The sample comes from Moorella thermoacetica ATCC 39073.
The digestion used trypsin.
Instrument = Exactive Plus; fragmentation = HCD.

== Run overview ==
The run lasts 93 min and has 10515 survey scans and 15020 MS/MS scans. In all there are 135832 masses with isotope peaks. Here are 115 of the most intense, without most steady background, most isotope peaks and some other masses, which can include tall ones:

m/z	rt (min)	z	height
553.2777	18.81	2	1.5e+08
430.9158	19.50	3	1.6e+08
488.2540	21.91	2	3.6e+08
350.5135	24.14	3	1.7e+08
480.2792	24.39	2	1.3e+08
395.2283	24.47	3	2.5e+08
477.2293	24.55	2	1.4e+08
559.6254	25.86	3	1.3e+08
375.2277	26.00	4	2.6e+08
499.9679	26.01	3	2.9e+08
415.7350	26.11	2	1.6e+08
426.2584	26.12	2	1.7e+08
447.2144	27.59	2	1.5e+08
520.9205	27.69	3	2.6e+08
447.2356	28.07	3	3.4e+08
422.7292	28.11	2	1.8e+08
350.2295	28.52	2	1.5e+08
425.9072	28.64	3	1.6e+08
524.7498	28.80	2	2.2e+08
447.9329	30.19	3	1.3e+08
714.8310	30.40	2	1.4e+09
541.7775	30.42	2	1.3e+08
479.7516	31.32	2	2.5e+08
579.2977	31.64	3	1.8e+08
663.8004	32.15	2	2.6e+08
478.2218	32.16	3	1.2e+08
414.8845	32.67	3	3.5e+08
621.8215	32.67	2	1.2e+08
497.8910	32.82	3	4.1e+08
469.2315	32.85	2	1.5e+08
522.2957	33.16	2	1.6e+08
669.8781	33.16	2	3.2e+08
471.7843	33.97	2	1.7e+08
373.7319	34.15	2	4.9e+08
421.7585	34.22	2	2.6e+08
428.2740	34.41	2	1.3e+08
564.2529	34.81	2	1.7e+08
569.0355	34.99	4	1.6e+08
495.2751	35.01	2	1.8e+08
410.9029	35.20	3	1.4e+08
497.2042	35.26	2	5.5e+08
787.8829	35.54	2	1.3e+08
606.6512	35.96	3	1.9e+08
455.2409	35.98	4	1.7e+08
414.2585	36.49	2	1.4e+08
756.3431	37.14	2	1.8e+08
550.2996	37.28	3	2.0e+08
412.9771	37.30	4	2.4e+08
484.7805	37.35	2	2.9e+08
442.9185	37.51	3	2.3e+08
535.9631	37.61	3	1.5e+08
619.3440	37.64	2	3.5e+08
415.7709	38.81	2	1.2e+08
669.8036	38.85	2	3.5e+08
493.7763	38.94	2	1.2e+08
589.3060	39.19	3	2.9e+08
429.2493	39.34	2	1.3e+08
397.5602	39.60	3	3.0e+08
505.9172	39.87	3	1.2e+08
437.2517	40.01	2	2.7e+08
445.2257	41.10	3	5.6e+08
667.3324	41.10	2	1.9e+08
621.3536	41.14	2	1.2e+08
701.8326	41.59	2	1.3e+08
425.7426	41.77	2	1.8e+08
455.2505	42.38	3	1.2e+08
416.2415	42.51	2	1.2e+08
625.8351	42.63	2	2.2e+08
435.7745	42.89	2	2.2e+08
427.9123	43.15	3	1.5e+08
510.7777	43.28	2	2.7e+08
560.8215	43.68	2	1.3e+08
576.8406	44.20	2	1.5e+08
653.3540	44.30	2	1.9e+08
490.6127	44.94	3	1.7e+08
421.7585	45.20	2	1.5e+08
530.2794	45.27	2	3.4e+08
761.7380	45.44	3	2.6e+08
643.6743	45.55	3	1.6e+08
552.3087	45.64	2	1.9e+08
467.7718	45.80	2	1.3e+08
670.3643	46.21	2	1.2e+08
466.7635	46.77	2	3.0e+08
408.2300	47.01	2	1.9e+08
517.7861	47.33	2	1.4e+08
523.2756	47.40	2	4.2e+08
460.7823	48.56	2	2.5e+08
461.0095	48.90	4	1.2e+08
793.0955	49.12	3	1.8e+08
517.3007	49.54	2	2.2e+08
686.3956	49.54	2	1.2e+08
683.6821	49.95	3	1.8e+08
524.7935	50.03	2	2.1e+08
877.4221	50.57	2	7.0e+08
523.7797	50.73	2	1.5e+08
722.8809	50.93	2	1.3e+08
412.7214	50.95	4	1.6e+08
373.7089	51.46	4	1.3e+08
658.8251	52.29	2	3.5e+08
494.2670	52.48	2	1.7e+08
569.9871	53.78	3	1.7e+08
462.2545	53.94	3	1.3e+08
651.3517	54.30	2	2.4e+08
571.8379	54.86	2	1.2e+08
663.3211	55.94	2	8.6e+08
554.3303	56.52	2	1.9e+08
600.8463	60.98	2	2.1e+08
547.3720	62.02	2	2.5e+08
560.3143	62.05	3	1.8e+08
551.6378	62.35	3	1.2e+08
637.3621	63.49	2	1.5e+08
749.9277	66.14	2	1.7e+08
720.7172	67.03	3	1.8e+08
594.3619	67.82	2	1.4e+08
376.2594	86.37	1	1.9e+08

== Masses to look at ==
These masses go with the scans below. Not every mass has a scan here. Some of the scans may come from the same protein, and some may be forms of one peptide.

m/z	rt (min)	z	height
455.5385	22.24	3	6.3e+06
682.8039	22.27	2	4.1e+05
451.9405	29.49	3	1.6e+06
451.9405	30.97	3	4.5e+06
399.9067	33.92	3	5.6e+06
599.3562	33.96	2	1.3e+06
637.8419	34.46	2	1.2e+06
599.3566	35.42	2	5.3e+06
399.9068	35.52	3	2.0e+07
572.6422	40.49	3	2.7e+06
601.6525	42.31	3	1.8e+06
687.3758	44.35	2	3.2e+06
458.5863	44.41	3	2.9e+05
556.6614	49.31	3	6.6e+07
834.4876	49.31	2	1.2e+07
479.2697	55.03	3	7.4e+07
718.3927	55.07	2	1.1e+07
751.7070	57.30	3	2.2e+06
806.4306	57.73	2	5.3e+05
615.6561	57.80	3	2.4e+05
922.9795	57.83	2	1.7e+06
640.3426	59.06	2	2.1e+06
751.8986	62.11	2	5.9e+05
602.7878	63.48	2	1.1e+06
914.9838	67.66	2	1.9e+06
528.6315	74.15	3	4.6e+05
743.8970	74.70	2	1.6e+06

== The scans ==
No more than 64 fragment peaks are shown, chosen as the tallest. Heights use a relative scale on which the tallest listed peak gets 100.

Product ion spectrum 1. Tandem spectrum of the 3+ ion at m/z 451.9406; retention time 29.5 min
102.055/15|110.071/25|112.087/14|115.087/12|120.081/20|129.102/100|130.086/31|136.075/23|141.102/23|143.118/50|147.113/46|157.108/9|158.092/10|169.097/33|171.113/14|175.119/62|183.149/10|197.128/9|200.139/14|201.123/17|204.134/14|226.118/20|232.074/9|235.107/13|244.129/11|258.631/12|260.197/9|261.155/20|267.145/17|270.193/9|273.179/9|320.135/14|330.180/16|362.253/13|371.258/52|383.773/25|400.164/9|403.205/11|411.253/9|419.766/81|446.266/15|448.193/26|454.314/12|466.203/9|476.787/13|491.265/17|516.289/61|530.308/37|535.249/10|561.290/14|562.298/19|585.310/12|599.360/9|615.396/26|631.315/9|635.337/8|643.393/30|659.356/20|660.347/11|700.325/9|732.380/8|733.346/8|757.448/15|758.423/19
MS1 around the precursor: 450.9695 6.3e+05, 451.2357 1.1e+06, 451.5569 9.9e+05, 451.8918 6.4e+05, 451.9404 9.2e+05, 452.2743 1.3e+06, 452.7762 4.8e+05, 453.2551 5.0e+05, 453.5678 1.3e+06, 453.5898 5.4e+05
Hits: {"RILAIRDNLNR": "very strong"}
From: ATP-dependent Clp protease proteolytic subunit (clpP, Q2RL31)
Peaks accounted for:
  112.09 immonium R-NH3
  157.11 y1-H2O
  158.09 y1-NH3
  175.12 y1
  270.19 b2
  362.25 b6²⁺
  411.25 b7-NH3²⁺
  419.77 b7²⁺
  446.27 parent-NH3³⁺
  454.31 b4
  476.79 b8²⁺
  516.29 y4
  599.36 y10²⁺
  631.32 y5

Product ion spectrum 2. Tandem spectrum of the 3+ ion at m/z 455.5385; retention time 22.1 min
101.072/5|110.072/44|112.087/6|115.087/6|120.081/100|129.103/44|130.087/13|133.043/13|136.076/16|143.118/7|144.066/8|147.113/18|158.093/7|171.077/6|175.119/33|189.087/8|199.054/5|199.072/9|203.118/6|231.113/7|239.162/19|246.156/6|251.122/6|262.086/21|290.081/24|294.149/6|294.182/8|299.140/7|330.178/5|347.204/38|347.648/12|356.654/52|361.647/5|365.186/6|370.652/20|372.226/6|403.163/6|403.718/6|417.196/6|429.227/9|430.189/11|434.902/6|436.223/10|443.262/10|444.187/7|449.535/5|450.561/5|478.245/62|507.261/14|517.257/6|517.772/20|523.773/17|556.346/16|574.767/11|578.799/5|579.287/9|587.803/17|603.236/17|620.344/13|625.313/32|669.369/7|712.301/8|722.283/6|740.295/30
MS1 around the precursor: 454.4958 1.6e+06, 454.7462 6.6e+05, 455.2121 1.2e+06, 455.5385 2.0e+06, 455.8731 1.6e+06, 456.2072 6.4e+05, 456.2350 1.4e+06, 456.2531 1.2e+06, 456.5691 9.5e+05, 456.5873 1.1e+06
Hits: {"DTDRDHFMTAR": "very strong"}
From: ATP-dependent Clp protease proteolytic subunit (clpP, Q2RL31)
Peaks accounted for:
  110.07 immonium H
  112.09 immonium R-NH3
  120.08 immonium F
  158.09 y1-NH3
  175.12 y1
  189.09 a2
  199.07 b2-H2O
  231.11 y4-NH3²⁺
  246.16 y2
  330.18 y3-NH3
  347.20 y3
  361.65 b6-H2O²⁺
  370.65 b6²⁺
  417.20 y10³⁺
  444.19 b7²⁺
  449.54 parent-H2O³⁺
  478.25 y4
  517.26 y8²⁺
  574.77 y9²⁺
  603.24 b5
  625.31 y5
  712.30 a6
  722.28 b6-H2O
  740.30 b6

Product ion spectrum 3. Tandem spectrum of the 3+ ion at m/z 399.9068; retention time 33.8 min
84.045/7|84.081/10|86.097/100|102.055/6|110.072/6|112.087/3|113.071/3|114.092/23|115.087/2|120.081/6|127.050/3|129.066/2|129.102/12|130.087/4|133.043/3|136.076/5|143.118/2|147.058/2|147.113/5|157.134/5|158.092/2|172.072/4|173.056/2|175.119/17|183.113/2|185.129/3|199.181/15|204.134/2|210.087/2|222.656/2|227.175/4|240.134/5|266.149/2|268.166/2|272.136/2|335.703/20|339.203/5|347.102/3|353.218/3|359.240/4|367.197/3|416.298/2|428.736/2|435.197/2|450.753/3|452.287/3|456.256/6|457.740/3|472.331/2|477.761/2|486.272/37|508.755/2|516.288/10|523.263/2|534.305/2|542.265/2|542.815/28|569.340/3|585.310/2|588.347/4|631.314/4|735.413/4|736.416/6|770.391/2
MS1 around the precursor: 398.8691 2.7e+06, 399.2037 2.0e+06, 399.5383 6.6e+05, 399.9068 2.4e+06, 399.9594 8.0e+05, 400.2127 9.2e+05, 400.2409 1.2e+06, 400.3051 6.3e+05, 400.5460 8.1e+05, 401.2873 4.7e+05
Relative to scan 1, the neutral mass is about 156.10 Da lighter. The peaks in common include that scan's y1, y4 and y5.
Hits: {"ILAIRDNLNR": "very strong"}
From: ATP-dependent Clp protease proteolytic subunit (clpP, Q2RL31)
Peaks accounted for:
  86.10 immonium L/I
  112.09 immonium R-NH3
  157.13 LA-CO internal
  158.09 y1-NH3
  175.12 y1
  185.13 LA internal
  199.18 a2
  227.18 b2
  272.14 y2-NH3
  450.75 y7²⁺
  456.26 AIRD internal
  477.76 y8-NH3²⁺
  486.27 y8²⁺
  516.29 y4
  534.31 y9-NH3²⁺
  542.82 y9²⁺
  631.31 y5
  770.39 y6-NH3

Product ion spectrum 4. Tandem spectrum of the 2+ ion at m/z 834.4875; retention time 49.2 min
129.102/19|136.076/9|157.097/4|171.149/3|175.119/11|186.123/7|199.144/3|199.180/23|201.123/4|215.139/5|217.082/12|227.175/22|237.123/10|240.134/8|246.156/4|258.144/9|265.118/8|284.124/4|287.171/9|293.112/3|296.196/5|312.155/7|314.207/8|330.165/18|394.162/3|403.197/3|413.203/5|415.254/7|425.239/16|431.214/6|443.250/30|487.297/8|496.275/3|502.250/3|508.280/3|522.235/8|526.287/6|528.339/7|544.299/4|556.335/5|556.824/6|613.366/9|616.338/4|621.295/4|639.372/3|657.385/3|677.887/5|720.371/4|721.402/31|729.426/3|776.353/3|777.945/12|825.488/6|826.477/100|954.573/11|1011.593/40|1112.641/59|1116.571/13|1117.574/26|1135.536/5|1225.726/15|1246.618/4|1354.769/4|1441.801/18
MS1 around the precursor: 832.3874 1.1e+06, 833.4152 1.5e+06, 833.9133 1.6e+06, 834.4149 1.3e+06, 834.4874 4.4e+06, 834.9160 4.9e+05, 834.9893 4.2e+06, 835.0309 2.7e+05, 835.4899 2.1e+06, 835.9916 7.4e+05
Hits: {"ILSEITGKPLEQIAR": "very strong"}
From: ATP-dependent Clp protease proteolytic subunit (clpP, Q2RL31)
Peaks accounted for:
  175.12 y1
  186.12 GK internal
  199.18 a2
  201.12 LS internal
  215.14 IT internal
  217.08 SE internal
  227.18 b2
  246.16 y2
  287.17 TGK internal
  296.20 b3-H2O
  312.16 LSE-H2O internal
  314.21 b3
  330.17 LSE internal
  415.25 a4
  425.24 b4-H2O
  431.21 SEIT internal
  443.25 b4
  487.30 y4
  528.34 a5
  556.34 b5
  556.82 y10²⁺
  613.37 y11²⁺
  616.34 y5
  639.37 b6-H2O
  657.39 b6
  677.89 y12²⁺
  721.40 y13²⁺
  729.43 y6
  777.95 y14²⁺
  825.49 parent-H2O²⁺
  826.48 y7
  954.57 y8
  1011.59 y9
  1112.64 y10
  1225.73 y11
  1354.77 y12
  1441.80 y13

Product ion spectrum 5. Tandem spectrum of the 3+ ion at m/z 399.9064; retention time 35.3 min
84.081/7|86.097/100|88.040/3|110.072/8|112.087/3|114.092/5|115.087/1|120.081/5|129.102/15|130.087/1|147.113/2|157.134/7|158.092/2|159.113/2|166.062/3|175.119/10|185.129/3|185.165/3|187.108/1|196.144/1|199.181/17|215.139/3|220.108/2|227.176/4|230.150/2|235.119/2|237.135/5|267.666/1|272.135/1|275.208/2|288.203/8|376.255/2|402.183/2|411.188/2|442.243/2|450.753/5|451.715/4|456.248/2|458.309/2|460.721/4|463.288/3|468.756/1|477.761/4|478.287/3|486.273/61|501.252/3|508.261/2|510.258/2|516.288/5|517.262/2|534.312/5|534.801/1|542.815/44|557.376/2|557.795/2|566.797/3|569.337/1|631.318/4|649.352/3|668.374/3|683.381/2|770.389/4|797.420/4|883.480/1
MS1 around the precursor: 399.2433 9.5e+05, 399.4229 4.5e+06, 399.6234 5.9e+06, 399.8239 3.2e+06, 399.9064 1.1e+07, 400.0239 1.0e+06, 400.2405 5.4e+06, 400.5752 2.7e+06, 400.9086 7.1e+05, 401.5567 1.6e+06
Same precursor as scan 3, but 2 min later. Shared peaks include scan 3's b2, y1, y4, y5, y7²⁺, y8²⁺ and y9²⁺.
Hits: {"ILAIRDNLNR": "very strong"}
From: ATP-dependent Clp protease proteolytic subunit (clpP, Q2RL31)
Peaks accounted for:
  86.10 immonium L/I
  88.04 immonium D
  112.09 immonium R-NH3
  157.13 LA-CO internal
  158.09 y1-NH3
  175.12 y1
  185.13 LA internal
  199.18 a2
  227.18 b2
  272.14 y2-NH3
  442.24 y7-NH3²⁺
  450.75 y7²⁺
  477.76 y8-NH3²⁺
  486.27 y8²⁺
  516.29 y4
  542.82 y9²⁺
  631.32 y5
  770.39 y6-NH3
  883.48 y7-NH3

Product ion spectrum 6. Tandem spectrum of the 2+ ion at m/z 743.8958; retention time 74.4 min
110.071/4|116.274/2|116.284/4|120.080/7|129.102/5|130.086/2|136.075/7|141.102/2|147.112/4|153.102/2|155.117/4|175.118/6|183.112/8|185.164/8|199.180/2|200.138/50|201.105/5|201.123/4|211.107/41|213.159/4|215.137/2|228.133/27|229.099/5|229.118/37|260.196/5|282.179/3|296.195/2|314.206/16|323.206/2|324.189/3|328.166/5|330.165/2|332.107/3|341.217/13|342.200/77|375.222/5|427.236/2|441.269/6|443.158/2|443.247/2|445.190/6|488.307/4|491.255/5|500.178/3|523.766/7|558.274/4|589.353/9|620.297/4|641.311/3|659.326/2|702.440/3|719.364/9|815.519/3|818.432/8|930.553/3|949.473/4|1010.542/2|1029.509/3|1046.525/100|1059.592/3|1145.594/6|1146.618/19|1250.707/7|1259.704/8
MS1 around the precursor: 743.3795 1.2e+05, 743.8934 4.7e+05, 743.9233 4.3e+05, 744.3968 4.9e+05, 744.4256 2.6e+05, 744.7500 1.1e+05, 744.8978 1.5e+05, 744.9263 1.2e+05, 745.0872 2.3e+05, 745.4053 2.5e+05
Hits: {"[+42.0106]-SVLVPMVVEQTSR": "strong"}
From: ATP-dependent Clp protease proteolytic subunit (clpP, Q2RL31)
Peaks accounted for:
  175.12 y1
  185.16 VL-CO internal
  201.11 PM-CO internal
  201.12 a2
  211.11 b2-H2O
  213.16 VL internal
  229.10 PM internal
  229.12 b2
  314.21 a3
  324.19 b3-H2O
  328.17 VPM internal
  342.20 b3
  427.24 VPMV internal
  441.27 b4
  491.26 y4
  523.77 y9²⁺
  620.30 y5
  719.36 y6
  818.43 y7
  949.47 y8
  1046.53 y9
  1145.59 y10
Likely co-fragmented peptide: NLISEDLITLDLK/2 at m/z 743.92, with y1 147.11, b2 228.13, y2 260.20, b3 341.22, y3 375.22, y4 488.31, y5 589.35, y6 702.44, y7 815.52, y8 930.55, y9 1059.59, y10 1146.62, y11 1259.70

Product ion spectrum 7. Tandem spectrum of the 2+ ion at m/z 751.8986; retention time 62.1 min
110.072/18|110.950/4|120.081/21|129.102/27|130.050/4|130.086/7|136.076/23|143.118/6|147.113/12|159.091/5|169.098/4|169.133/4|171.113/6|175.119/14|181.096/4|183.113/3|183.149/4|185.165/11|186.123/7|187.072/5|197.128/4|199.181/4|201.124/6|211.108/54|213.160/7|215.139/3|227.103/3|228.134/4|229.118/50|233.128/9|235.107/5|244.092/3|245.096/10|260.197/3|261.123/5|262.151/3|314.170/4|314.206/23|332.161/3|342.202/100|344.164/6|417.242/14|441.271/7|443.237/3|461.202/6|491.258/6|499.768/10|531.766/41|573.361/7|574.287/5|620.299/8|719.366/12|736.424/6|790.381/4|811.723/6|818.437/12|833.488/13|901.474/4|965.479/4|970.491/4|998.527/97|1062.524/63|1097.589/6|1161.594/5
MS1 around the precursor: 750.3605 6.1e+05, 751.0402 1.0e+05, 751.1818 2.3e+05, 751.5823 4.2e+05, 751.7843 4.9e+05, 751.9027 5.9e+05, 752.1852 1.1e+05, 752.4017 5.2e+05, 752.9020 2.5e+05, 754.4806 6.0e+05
Relative to scan 6, this peptide measures about 16.01 Da heavier. Recurring here: scan 6's b2, b3, b4, y1, y4, y5, y6 and y7. Shifted by that mass, divided by the ion's charge: scan 6's y8 to 965.48, y9 to 1062.52, y9²⁺ to 531.77, y10 to 1161.59.
Hits: {"[+42.0106]-SVLVPM[+15.9949]VVEQTSR": "very strong"}
From: ATP-dependent Clp protease proteolytic subunit (clpP, Q2RL31)
Peaks accounted for:
  130.05 b1
  169.13 VP-CO internal
  175.12 y1
  185.17 VL-CO internal
  197.13 VP internal
  201.12 a2
  211.11 b2-H2O
  213.16 VL internal
  229.12 b2
  245.10 PM[+15.9949] internal
  262.15 y2
  314.21 a3
  342.20 b3
  344.16 VPM[+15.9949] internal
  441.27 b4
  491.26 y4
  499.77 y9-CH4SO²⁺
  531.77 y9²⁺
  620.30 y5
  719.37 y6
  818.44 y7
  901.47 y8-CH4SO
  965.48 y8
  998.53 y9-CH4SO
  1062.52 y9
  1097.59 y10-CH4SO
  1161.59 y10

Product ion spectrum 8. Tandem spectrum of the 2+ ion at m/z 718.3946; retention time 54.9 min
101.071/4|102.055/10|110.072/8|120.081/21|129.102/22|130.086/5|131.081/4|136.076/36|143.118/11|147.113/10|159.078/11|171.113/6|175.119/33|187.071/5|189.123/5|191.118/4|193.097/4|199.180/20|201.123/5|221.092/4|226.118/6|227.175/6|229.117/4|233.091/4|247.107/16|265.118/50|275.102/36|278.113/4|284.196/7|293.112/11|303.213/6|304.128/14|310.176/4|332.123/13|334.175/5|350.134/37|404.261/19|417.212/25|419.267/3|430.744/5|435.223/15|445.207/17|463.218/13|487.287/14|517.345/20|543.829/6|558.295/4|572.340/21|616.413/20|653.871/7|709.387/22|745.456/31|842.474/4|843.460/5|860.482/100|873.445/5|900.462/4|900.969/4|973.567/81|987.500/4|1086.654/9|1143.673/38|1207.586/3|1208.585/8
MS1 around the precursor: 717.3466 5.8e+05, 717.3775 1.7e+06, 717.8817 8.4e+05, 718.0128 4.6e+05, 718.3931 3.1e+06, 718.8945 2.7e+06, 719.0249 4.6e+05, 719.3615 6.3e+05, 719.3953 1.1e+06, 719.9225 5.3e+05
Hits: {"EYGLIDEVITKR": "very strong"}
From: ATP-dependent Clp protease proteolytic subunit (clpP, Q2RL31)
Peaks accounted for:
  102.06 a1
  136.08 immonium Y
  143.12 GL-CO internal
  171.11 GL internal
  175.12 y1
  193.10 YG-CO internal
  199.18 LI-CO internal
  201.12 ID-CO internal
  221.09 YG internal
  227.18 LI internal
  229.12 ID internal
  265.12 a2
  275.10 b2-H2O
  284.20 GLI internal
  293.11 b2
  303.21 y2
  332.12 b3-H2O
  334.18 YGL internal
  350.13 b3
  404.26 y3
  430.74 y7²⁺
  435.22 a4
  445.21 b4-H2O
  463.22 b4
  487.29 y8²⁺
  517.35 y4
  543.83 y9²⁺
  558.30 b5-H2O
  572.34 y10²⁺
  616.41 y5
  653.87 y11²⁺
  709.39 parent-H2O²⁺
  745.46 y6
  842.47 y7-H2O
  843.46 y7-NH3
  860.48 y7
  973.57 y8
  1086.65 y9
  1143.67 y10

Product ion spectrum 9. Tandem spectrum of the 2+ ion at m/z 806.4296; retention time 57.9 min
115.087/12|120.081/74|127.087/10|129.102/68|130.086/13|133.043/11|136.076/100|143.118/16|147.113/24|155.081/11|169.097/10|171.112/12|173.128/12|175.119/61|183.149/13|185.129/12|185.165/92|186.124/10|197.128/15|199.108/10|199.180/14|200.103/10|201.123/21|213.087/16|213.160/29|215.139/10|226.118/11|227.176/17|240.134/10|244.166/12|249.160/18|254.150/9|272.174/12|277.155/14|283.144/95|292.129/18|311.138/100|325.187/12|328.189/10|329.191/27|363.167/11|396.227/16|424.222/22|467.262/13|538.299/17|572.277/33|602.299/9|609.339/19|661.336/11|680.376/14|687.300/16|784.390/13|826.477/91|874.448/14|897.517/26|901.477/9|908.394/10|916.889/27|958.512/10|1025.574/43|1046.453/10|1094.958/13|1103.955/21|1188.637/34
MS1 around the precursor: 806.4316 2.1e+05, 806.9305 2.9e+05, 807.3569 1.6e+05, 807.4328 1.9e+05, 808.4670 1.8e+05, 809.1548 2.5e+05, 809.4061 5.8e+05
Hits: {"FYLYGAAPGVAAAAAAK": "strong"}
From: N-acetylglucosaminyldiphosphoundecaprenol N-acetyl-beta-D-mannosaminyltransferase (Moth_2365, Q2RFZ2)
Peaks accounted for:
  120.08 immonium F
  127.09 PG-CO internal
  129.10 y1-H2O
  130.09 y1-NH3
  136.08 immonium Y
  143.12 VA-CO internal
  147.11 y1
  155.08 PG internal
  169.10 AP internal
  171.11 VA internal
  200.10 GAA internal
  201.12 y2-NH3
  226.12 APG internal
  240.13 AAP internal
  249.16 YL-CO internal
  254.15 PGV internal
  277.16 YL internal
  283.14 a2
  292.13 YGA internal
  311.14 b2
  325.19 APGV internal
  328.19 y8-NH3²⁺
  363.17 YGAA internal
  396.23 a3
  424.22 b3
  467.26 PGVAAA internal
  826.48 y10
  897.52 y11
  1025.57 y13
  1188.64 y14

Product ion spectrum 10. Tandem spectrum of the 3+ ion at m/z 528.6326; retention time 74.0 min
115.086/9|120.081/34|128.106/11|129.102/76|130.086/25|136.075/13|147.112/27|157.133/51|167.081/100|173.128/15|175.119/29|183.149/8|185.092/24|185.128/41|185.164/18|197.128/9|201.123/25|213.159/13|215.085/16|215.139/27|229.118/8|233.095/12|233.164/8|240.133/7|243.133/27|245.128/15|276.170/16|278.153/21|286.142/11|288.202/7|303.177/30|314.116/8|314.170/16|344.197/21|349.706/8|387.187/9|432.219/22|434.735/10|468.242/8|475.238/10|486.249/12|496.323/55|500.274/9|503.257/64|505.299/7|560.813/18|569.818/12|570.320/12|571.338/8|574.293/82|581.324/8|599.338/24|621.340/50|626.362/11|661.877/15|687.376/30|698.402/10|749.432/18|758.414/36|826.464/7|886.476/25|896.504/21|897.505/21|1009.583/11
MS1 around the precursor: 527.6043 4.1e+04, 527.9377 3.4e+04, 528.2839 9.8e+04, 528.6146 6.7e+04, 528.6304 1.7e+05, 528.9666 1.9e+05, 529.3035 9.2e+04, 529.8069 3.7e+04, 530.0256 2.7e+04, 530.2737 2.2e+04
Hits: {"VTGIDLVQALAAEGAR": "very strong"}
From: N-acetylglucosaminyldiphosphoundecaprenol N-acetyl-beta-D-mannosaminyltransferase (Moth_2365, Q2RFZ2)
Peaks accounted for:
  173.13 a2
  175.12 y1
  201.12 b2
  240.13 b3-H2O
  303.18 y3
  387.19 TGID internal
  432.22 y4
  434.74 y9-H2O²⁺
  468.24 b5-H2O
  486.25 b5
  503.26 y5
  574.29 y6
  581.32 b6-H2O
  599.34 b6
  687.38 y7
  698.40 b7
  758.41 y8
  826.46 b8
  886.48 y9
  897.51 b9

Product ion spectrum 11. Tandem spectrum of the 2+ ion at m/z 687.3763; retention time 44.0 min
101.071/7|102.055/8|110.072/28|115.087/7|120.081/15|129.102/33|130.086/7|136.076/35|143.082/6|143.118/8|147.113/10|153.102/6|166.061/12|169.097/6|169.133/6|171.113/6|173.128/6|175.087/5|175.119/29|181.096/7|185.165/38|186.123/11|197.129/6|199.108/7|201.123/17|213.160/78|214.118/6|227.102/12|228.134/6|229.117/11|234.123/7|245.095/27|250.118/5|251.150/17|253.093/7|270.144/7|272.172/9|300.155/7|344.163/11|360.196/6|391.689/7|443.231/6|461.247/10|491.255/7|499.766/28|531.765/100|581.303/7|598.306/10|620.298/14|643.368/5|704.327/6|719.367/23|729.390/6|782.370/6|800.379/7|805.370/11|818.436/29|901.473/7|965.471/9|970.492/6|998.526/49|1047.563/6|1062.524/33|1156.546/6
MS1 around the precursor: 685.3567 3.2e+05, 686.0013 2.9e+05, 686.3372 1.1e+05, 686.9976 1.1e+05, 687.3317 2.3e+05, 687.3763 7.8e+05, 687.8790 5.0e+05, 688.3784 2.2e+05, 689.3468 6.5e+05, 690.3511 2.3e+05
Relative to scan 7, this peptide measures about 129.04 Da lighter. The peaks in common include scan 7's y1, y4, y5, y6, y7, y8, y9 and y9²⁺. Shifted by that mass: scan 7's b3 to 213.16 (b2 here).
Hits: {"VLVPM[+15.9949]VVEQTSR": "very strong"}
From: ATP-dependent Clp protease proteolytic subunit (clpP, Q2RL31)
Peaks accounted for:
  101.07 immonium Q
  102.06 immonium E
  175.12 y1
  185.17 a2
  213.16 b2
  344.16 VPM[+15.9949] internal
  443.23 VPM[+15.9949]V internal
  491.26 y4
  499.77 y9-CH4SO²⁺
  531.77 y9²⁺
  581.30 y10²⁺
  620.30 y5
  719.37 y6
  818.44 y7
  901.47 y8-CH4SO
  965.47 y8
  998.53 y9-CH4SO
  1062.52 y9

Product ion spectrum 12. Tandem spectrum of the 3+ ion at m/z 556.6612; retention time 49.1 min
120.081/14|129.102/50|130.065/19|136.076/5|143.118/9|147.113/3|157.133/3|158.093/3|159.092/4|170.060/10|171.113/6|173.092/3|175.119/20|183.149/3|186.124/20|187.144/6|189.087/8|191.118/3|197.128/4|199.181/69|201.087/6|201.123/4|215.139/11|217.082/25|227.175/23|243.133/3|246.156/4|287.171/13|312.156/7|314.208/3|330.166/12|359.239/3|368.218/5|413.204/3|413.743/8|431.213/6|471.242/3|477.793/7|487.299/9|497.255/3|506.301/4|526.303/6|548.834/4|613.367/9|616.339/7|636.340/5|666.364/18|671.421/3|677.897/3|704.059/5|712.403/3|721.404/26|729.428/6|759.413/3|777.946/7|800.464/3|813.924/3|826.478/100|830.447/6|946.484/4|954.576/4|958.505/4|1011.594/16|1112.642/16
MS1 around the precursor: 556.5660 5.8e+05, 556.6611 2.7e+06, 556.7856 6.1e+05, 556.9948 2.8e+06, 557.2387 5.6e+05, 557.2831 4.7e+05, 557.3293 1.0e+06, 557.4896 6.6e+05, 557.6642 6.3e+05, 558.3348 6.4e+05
Same neutral mass as scan 4, at another charge and at about the same time. Shared peaks include that scan's y6, y7, y8, y9, y10, y11²⁺, y13²⁺ and y14²⁺.
Hits: {"ILSEITGKPLEQIAR": "very strong"}
From: ATP-dependent Clp protease proteolytic subunit (clpP, Q2RL31)
Peaks accounted for:
  158.09 y1-NH3
  175.12 y1
  186.12 GK internal
  187.14 IT-CO internal
  189.09 SE-CO internal
  197.13 IT-H2O internal
  199.18 a2
  201.12 LS internal
  215.14 IT internal
  217.08 SE internal
  227.18 b2
  243.13 EI internal
  246.16 y2
  287.17 TGK internal
  312.16 LSE-H2O internal
  314.21 b3
  330.17 LSE internal
  359.24 y3
  413.74 y7²⁺
  431.21 SEIT internal
  477.79 y8²⁺
  487.30 y4
  506.30 y9²⁺
  613.37 y11²⁺
  616.34 y5
  712.40 y6-NH3
  721.40 y13²⁺
  729.43 y6
  777.95 y14²⁺
  826.48 y7
  954.58 y8
  1011.59 y9
  1112.64 y10

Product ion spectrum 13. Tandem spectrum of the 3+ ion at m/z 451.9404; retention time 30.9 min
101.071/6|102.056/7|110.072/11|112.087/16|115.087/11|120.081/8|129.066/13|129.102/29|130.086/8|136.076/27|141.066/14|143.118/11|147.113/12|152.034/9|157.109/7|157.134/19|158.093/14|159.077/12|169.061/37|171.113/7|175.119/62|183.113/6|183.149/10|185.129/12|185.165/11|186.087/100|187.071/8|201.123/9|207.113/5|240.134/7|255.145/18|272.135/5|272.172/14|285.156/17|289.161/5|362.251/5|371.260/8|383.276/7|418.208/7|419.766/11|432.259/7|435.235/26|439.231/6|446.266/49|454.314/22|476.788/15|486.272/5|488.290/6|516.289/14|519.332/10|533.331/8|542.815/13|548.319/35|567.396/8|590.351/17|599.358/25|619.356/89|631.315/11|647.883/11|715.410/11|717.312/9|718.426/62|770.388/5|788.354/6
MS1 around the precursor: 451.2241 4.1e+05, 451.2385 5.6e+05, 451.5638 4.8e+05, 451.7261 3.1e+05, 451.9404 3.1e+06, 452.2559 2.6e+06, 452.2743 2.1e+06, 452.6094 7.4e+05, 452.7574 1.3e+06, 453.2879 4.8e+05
Same precursor as scan 1. The peaks in common include that scan's b4, b6²⁺, b7²⁺, b8²⁺, y1, y4, y5 and y10²⁺.
Hits: {"RILAIRDNLNR": "very strong"}
From: ATP-dependent Clp protease proteolytic subunit (clpP, Q2RL31)
Peaks accounted for:
  112.09 immonium R-NH3
  157.11 y1-H2O
  158.09 y1-NH3
  175.12 y1
  272.14 y2-NH3
  289.16 y2
  362.25 b6²⁺
  383.28 b3
  419.77 b7²⁺
  446.27 parent-NH3³⁺
  454.31 b4
  476.79 b8²⁺
  486.27 y8²⁺
  516.29 y4
  533.33 b9²⁺
  542.82 y9²⁺
  567.40 b5
  590.35 b10²⁺
  599.36 y10²⁺
  631.32 y5
  770.39 y6-NH3
Likely co-fragmented peptide: GQVAIYPR/2 at m/z 452.26, with b2 186.09, y2 272.17, b3 285.16, y3 435.24, y4 548.32, y5 619.36, y6 718.43

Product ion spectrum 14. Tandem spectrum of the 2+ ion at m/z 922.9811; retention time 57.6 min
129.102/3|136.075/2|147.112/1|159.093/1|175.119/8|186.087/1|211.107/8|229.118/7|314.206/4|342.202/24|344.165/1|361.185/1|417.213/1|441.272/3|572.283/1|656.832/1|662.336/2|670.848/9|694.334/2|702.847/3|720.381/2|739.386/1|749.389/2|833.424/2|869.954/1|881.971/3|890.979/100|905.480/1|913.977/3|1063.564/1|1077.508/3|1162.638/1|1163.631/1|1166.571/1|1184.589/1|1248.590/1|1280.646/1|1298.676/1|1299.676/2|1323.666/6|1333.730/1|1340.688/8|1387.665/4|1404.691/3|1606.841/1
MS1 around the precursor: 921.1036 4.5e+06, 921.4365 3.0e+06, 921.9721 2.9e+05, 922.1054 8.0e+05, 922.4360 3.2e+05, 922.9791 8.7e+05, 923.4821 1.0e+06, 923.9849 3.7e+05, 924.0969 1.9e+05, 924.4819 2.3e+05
Against scan 7, the neutral mass is about 342.16 Da heavier. The peaks in common include that scan's b2, b3, b4 and y1. Shifted by that mass, divided by the ion's charge: scan 7's y4 to 833.42 (y7 here), y9 to 1404.69 (y12 here), y9²⁺ to 702.85 (y12²⁺ here).
Hits: {"[+42.0106]-SVLVPM[+15.9949]VVEQTSRGER": "strong"}
From: ATP-dependent Clp protease proteolytic subunit (clpP, Q2RL31)
Peaks accounted for:
  175.12 y1
  211.11 b2-H2O
  229.12 b2
  314.21 a3
  342.20 b3
  344.17 VPM[+15.9949] internal
  361.19 y3
  441.27 b4
  572.28 y10-NH3²⁺
  670.85 y12-CH4SO²⁺
  694.33 y12-NH3²⁺
  702.85 y12²⁺
  833.42 y7
  890.98 parent-CH4SO²⁺
  913.98 parent-H2O²⁺
  1340.69 y12-CH4SO
  1387.67 y12-NH3
  1404.69 y12
  1606.84 b15-CH4SO

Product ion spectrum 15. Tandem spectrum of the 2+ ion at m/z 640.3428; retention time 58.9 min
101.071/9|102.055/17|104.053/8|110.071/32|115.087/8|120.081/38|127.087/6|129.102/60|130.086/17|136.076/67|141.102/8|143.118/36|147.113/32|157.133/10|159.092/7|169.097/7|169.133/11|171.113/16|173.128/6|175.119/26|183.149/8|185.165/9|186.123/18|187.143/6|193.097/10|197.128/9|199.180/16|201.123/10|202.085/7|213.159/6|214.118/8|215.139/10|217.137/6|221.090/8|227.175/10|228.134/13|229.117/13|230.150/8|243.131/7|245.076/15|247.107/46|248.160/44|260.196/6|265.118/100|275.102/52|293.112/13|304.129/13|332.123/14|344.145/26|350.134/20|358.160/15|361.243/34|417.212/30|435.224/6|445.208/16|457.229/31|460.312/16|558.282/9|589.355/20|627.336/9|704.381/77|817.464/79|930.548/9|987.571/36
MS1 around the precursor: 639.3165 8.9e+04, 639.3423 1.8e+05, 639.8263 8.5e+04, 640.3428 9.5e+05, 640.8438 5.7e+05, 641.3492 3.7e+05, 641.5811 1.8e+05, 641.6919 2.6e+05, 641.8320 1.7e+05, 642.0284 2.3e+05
Compared with scan 8, this peptide measures about 156.10 Da lighter. Recurring here: that scan's b2 and b3. Shifted by that mass: scan 8's y2 to 147.11 (y1 here), y3 to 248.16 (y2 here), y4 to 361.24 (y3 here), y5 to 460.31 (y4 here), y6 to 589.36 (y5 here).
Hits: {"EYGLIDEVITK": "very strong"}
From: ATP-dependent Clp protease proteolytic subunit (clpP, Q2RL31)
Peaks accounted for:
  102.06 a1
  129.10 y1-H2O
  130.09 y1-NH3
  136.08 immonium Y
  143.12 GL-CO internal
  147.11 y1
  171.11 GL internal
  185.17 VI-CO internal
  187.14 IT-CO internal
  193.10 YG-CO internal
  197.13 IT-H2O internal
  199.18 LI-CO internal
  201.12 ID-CO internal
  213.16 VI internal
  215.14 IT internal
  221.09 YG internal
  227.18 LI internal
  229.12 ID internal
  230.15 y2-H2O
  245.08 DE internal
  248.16 y2
  265.12 a2
  275.10 b2-H2O
  293.11 b2
  332.12 b3-H2O
  344.15 DEV internal
  350.13 b3
  358.16 IDE internal
  361.24 y3
  445.21 b4-H2O
  457.23 IDEV internal
  460.31 y4
  589.36 y5
  704.38 y6
  817.46 y7
  930.55 y8
  987.57 y9

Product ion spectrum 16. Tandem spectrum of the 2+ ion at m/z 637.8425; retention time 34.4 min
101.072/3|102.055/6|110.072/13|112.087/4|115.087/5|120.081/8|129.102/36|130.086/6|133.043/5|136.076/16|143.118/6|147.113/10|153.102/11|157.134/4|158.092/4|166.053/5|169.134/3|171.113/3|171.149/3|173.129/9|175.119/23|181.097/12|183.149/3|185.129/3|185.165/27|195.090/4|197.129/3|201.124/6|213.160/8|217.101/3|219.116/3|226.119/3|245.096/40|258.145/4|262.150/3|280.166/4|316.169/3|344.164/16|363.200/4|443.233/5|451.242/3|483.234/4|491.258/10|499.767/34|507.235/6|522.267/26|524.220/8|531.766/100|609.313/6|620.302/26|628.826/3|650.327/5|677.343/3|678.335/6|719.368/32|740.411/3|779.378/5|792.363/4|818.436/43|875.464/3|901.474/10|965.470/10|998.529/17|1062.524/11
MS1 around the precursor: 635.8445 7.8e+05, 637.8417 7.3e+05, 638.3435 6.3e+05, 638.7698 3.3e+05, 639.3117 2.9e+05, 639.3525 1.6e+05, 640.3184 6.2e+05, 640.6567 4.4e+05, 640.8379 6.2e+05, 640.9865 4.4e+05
Compared with scan 11, this peptide measures about 99.07 Da lighter. The peaks in common include that scan's y1, y4, y5, y6, y7, y8, y9 and y9²⁺.
Hits: {"LVPM[+15.9949]VVEQTSR": "very strong"}
From: ATP-dependent Clp protease proteolytic subunit (clpP, Q2RL31)
Peaks accounted for:
  101.07 immonium Q
  102.06 immonium E
  112.09 immonium R-NH3
  158.09 y1-NH3
  169.13 VP-CO internal
  175.12 y1
  185.17 a2
  197.13 VP internal
  213.16 b2
  217.10 PM[+15.9949]-CO internal
  245.10 PM[+15.9949] internal
  262.15 y2
  344.16 VPM[+15.9949] internal
  363.20 y3
  443.23 VPM[+15.9949]V internal
  451.24 y8-CH4SO²⁺
  483.23 y8²⁺
  491.26 y4
  499.77 y9-CH4SO²⁺
  531.77 y9²⁺
  620.30 y5
  719.37 y6
  818.44 y7
  901.47 y8-CH4SO
  965.47 y8
  998.53 y9-CH4SO
  1062.52 y9

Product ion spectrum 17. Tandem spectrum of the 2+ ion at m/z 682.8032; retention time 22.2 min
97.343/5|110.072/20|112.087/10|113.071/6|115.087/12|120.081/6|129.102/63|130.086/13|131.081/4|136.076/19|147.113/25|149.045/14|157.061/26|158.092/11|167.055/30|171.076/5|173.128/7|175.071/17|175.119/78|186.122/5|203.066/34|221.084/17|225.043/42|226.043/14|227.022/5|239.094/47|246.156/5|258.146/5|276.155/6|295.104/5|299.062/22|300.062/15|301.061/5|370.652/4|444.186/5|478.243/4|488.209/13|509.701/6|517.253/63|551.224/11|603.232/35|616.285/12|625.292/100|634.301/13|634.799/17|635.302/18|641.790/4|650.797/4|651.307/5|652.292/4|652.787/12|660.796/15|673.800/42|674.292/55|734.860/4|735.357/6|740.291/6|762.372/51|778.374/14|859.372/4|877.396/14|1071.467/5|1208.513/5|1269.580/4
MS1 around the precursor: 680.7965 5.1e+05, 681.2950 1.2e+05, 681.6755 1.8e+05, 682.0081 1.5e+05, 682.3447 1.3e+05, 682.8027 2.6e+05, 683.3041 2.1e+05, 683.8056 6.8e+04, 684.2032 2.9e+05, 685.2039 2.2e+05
Same neutral mass as scan 2, at another charge and at about the same time. Recurring here: that scan's b5, b6, b6²⁺, b7²⁺, y1, y2, y4 and y8²⁺.
Hits: {"DTDRDHFMTAR": "very strong"}
From: ATP-dependent Clp protease proteolytic subunit (clpP, Q2RL31)
Peaks accounted for:
  110.07 immonium H
  112.09 immonium R-NH3
  120.08 immonium F
  158.09 y1-NH3
  175.12 y1
  246.16 y2
  370.65 b6²⁺
  444.19 b7²⁺
  478.24 y4
  488.21 b4
  509.70 b8²⁺
  517.25 y8²⁺
  551.22 b9-H2O²⁺
  603.23 b5
  616.29 y10-H2O²⁺
  625.29 y10²⁺
  673.80 parent-H2O²⁺
  674.29 parent-NH3²⁺
  740.29 b6
  762.37 y6
  877.40 y7

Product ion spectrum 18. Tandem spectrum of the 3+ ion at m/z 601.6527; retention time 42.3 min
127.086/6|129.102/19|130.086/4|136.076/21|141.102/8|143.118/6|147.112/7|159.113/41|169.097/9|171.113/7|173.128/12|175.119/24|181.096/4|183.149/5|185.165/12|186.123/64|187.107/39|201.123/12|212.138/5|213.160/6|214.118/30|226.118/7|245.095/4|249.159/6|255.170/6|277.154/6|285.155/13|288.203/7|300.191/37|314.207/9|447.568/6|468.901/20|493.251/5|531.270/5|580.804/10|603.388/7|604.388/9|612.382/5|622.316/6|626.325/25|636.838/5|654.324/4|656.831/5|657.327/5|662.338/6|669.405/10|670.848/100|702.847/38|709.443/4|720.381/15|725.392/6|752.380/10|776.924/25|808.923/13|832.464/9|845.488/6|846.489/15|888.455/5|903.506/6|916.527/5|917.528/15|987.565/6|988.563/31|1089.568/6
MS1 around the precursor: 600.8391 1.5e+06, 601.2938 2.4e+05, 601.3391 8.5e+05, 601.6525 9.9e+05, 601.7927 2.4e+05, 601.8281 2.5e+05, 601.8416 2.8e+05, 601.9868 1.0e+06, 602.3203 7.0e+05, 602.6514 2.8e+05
Against scan 14, the neutral mass is about 42.01 Da lighter. The peaks in common include scan 14's y1 and y12²⁺. Shifted by that mass: scan 14's b2 to 187.11, b3 to 300.19.
Hits: {"SVLVPM[+15.9949]VVEQTSRGER": "very strong"}
From: ATP-dependent Clp protease proteolytic subunit (clpP, Q2RL31)
Peaks accounted for:
  159.11 a2
  169.10 b2-H2O
  175.12 y1
  181.10 y3²⁺
  187.11 b2
  300.19 b3
  531.27 y9²⁺
  580.80 y10²⁺
  654.32 y11²⁺
  670.85 y12-CH4SO²⁺
  702.85 y12²⁺
  720.38 y13-CH4SO²⁺
  752.38 y13²⁺
  776.92 y14-CH4SO²⁺
  808.92 y14²⁺

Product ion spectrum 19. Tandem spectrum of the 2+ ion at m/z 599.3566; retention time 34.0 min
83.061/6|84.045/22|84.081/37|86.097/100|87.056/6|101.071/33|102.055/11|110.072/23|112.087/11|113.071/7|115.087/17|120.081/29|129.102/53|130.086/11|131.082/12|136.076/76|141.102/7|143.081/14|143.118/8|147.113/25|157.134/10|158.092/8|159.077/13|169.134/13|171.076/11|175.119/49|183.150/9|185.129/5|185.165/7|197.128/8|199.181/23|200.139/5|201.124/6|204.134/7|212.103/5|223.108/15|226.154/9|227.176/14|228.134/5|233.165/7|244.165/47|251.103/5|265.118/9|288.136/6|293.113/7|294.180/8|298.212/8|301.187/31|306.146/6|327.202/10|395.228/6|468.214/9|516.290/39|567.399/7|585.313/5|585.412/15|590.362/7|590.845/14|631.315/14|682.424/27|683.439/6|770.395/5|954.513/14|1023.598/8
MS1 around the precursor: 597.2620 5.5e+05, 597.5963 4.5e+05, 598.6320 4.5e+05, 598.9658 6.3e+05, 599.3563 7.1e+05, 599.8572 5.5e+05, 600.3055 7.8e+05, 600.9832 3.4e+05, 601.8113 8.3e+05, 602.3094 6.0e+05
Same neutral mass as scan 3, at another charge and at about the same time. The peaks in common include that scan's b2, y1, y4 and y5.
Hits: {"ILAIRDNLNR": "very strong"}
From: ATP-dependent Clp protease proteolytic subunit (clpP, Q2RL31)
Peaks accounted for:
  86.10 immonium L/I
  87.06 immonium N
  112.09 immonium R-NH3
  158.09 y1-NH3
  175.12 y1
  199.18 a2
  227.18 b2
  298.21 b3
  516.29 y4
  567.40 b5
  590.85 parent-NH3²⁺
  631.32 y5
  682.42 b6
  770.40 y6-NH3
  954.51 y8-NH3
  1023.60 b9

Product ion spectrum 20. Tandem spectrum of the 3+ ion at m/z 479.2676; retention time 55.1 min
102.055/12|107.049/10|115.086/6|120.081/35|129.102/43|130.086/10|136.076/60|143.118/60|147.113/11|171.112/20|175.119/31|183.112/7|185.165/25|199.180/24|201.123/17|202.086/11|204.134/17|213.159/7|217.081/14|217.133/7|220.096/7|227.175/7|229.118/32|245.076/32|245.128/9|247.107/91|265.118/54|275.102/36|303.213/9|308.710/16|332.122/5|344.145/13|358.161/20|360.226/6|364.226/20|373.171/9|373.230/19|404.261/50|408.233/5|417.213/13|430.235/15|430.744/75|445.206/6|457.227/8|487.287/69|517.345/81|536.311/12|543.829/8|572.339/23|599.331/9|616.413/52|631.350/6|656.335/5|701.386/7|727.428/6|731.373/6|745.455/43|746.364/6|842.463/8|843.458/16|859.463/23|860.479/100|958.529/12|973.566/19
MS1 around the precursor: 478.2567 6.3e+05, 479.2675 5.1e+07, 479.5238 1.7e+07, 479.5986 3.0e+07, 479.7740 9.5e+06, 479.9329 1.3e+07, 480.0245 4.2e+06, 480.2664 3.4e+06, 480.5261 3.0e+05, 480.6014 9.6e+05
Same neutral mass as scan 8, in a different charge state and at about the same time. Shared peaks include scan 8's y5, y6, y7, y7²⁺, y8, y8²⁺, y9²⁺ and y10²⁺.
Hits: {"EYGLIDEVITKR": "strong"}
From: ATP-dependent Clp protease proteolytic subunit (clpP, Q2RL31)
Peaks accounted for:
  102.06 a1
  136.08 immonium Y
  143.12 GL-CO internal
  171.11 GL internal
  175.12 y1
  185.17 VI-CO internal
  199.18 LI-CO internal
  201.12 ID-CO internal
  213.16 VI internal
  217.08 DE-CO internal
  227.18 LI internal
  229.12 ID internal
  245.08 DE internal
  265.12 a2
  275.10 b2-H2O
  303.21 y2
  308.71 y5²⁺
  332.12 b3-H2O
  344.15 DEV internal
  358.16 IDE internal
  364.23 y6-H2O²⁺
  373.23 y6²⁺
  404.26 y3
  430.74 y7²⁺
  445.21 b4-H2O
  457.23 IDEV internal
  487.29 y8²⁺
  517.35 y4
  543.83 y9²⁺
  572.34 y10²⁺
  616.41 y5
  745.46 y6
  843.46 y7-NH3
  860.48 y7
  973.57 y8

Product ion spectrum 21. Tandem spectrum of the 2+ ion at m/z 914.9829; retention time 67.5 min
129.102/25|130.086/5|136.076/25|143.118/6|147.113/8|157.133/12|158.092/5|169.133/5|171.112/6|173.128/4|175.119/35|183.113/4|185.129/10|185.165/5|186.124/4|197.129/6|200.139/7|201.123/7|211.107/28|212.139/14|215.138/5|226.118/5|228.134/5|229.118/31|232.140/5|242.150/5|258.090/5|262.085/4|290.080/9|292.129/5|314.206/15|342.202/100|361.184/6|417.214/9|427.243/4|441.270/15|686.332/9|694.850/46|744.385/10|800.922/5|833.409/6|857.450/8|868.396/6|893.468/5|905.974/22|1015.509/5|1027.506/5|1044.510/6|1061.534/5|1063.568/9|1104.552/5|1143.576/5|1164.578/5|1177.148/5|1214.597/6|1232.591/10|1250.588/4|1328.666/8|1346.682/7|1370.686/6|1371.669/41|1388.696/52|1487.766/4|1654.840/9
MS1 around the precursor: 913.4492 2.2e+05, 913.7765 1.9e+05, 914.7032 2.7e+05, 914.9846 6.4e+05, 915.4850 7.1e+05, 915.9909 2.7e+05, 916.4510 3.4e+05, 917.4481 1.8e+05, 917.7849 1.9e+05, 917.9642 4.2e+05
Relative to scan 14, the neutral mass is about 16.00 Da lighter. Shared peaks include that scan's b2, b3, b4, y1 and y3. Moved by the same mass, divided by the ion's charge: scan 14's y12 to 1388.70, y12²⁺ to 694.85.
Hits: {"[+42.0106]-SVLVPMVVEQTSRGER": "strong"}
From: ATP-dependent Clp protease proteolytic subunit (clpP, Q2RL31)
Peaks accounted for:
  158.09 y1-NH3
  169.13 VP-CO internal
  175.12 y1
  197.13 VP internal
  201.12 a2
  211.11 b2-H2O
  229.12 b2
  314.21 a3
  342.20 b3
  361.18 y3
  441.27 b4
  686.33 y12-NH3²⁺
  694.85 y12²⁺
  744.39 y13²⁺
  800.92 y14²⁺
  905.97 parent-H2O²⁺
  1044.51 y9-NH3
  1061.53 y9
  1143.58 y10-NH3
  1370.69 y12-H2O
  1371.67 y12-NH3
  1388.70 y12
  1487.77 y13
  1654.84 b15

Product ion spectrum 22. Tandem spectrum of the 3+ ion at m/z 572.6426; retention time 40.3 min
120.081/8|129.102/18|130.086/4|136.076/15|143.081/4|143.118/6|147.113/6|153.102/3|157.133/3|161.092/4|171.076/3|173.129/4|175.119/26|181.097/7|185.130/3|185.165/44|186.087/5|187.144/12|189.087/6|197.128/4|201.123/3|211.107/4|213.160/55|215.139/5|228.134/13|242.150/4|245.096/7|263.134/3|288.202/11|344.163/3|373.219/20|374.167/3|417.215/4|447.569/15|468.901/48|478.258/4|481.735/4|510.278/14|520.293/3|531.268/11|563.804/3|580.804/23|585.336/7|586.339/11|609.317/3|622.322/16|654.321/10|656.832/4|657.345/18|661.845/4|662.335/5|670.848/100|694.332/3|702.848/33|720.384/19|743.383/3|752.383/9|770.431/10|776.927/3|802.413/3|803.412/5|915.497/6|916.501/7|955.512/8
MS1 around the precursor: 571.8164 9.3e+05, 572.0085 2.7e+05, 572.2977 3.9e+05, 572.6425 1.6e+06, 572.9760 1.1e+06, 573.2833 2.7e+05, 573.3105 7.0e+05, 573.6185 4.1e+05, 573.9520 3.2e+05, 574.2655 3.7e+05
Relative to scan 18, this peptide measures about 87.03 Da lighter. The peaks in common include scan 18's y1, y3²⁺, y9²⁺, y10²⁺, y11²⁺, y12²⁺ and y13²⁺. Shifted by that mass: that scan's b3 to 213.16 (b2 here).
Hits: {"VLVPM[+15.9949]VVEQTSRGER": "very strong"}
From: ATP-dependent Clp protease proteolytic subunit (clpP, Q2RL31)
Peaks accounted for:
  175.12 y1
  181.10 y3²⁺
  185.17 a2
  213.16 b2
  344.16 VPM[+15.9949] internal
  417.22 y7²⁺
  468.90 y12³⁺
  481.74 y8²⁺
  531.27 y9²⁺
  580.80 y10²⁺
  622.32 y11-CH4SO²⁺
  654.32 y11²⁺
  670.85 y12-CH4SO²⁺
  694.33 y12-NH3²⁺
  702.85 y12²⁺
  720.38 y13-CH4SO²⁺
  743.38 y13-H2O²⁺
  752.38 y13²⁺

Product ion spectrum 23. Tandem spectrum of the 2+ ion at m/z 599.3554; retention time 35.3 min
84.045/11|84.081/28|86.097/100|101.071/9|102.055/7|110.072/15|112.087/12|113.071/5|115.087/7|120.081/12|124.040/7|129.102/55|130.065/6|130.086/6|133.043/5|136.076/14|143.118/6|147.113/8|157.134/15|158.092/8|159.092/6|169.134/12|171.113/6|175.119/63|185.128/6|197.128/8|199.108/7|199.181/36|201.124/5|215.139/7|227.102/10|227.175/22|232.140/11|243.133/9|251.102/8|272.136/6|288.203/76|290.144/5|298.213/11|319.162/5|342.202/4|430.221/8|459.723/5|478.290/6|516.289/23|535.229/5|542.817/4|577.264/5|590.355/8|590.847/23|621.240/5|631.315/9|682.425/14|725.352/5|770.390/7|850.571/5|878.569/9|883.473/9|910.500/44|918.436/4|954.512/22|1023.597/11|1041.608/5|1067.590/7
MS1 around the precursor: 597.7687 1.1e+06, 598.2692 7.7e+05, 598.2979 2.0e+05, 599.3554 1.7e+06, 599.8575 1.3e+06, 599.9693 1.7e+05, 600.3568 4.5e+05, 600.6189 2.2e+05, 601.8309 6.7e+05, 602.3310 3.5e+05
The same neutral mass as scan 5, in a different charge state and at about the same time. Recurring here: that scan's b2, y1, y4, y5 and y9²⁺.
Hits: {"ILAIRDNLNR": "very strong"}
From: ATP-dependent Clp protease proteolytic subunit (clpP, Q2RL31)
Peaks accounted for:
  86.10 immonium L/I
  112.09 immonium R-NH3
  157.13 LA-CO internal
  158.09 y1-NH3
  175.12 y1
  185.13 LA internal
  199.18 a2
  227.18 b2
  272.14 y2-NH3
  298.21 b3
  516.29 y4
  542.82 y9²⁺
  590.36 parent-H2O²⁺
  590.85 parent-NH3²⁺
  631.32 y5
  682.43 b6
  770.39 y6-NH3
  883.47 y7-NH3
  954.51 y8-NH3
  1023.60 b9
  1067.59 y9-NH3

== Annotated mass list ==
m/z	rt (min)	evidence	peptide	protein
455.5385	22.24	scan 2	DTDRDHFMTAR	clpP
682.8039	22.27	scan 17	DTDRDHFMTAR	clpP
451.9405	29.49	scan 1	RILAIRDNLNR	clpP
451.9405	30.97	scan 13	RILAIRDNLNR	clpP
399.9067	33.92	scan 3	ILAIRDNLNR	clpP
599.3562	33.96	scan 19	ILAIRDNLNR	clpP
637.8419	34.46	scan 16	LVPM[+15.9949]VVEQTSR	clpP
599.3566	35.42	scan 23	ILAIRDNLNR	clpP
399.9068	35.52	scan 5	ILAIRDNLNR	clpP
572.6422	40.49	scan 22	VLVPM[+15.9949]VVEQTSRGER	clpP
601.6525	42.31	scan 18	SVLVPM[+15.9949]VVEQTSRGER	clpP
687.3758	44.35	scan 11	VLVPM[+15.9949]VVEQTSR	clpP
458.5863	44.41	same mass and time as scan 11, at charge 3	VLVPM[+15.9949]VVEQTSR	clpP
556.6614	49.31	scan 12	ILSEITGKPLEQIAR	clpP
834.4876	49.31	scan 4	ILSEITGKPLEQIAR	clpP
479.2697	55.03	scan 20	EYGLIDEVITKR	clpP
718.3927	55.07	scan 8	EYGLIDEVITKR	clpP
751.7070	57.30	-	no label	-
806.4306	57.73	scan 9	FYLYGAAPGVAAAAAAK	N-acetylglucosaminyldiphosphoundecaprenol N-acetyl-beta-D-mannosaminyltransferase (Q2RFZ2)
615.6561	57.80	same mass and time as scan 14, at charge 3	[+42.0106]-SVLVPM[+15.9949]VVEQTSRGER	clpP
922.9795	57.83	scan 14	[+42.0106]-SVLVPM[+15.9949]VVEQTSRGER	clpP
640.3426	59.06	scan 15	EYGLIDEVITK	clpP
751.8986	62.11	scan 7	[+42.0106]-SVLVPM[+15.9949]VVEQTSR	clpP
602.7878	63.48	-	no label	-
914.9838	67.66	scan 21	[+42.0106]-SVLVPMVVEQTSRGER	clpP
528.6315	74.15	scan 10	VTGIDLVQALAAEGAR	N-acetylglucosaminyldiphosphoundecaprenol N-acetyl-beta-D-mannosaminyltransferase (Q2RFZ2)
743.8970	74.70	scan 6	[+42.0106]-SVLVPMVVEQTSR	clpP

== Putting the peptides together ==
- Scans 1, 2, 3, 4, 5, 6, 7, 8, 11, 12, 13, 14, 15, 16, 17, 18, 19, 20, 21, 22 and 23: 11 peptides of ATP-dependent Clp protease proteolytic subunit (clpP, Q2RL31). These scans cover residues 2-17, 143-179 and 183-194 of its 199 residues.
- Scans 9 and 10: 2 peptides of N-acetylglucosaminyldiphosphoundecaprenol N-acetyl-beta-D-mannosaminyltransferase (Moth_2365, Q2RFZ2). These scans cover residues 84-99 and 104-120 of its 243 residues.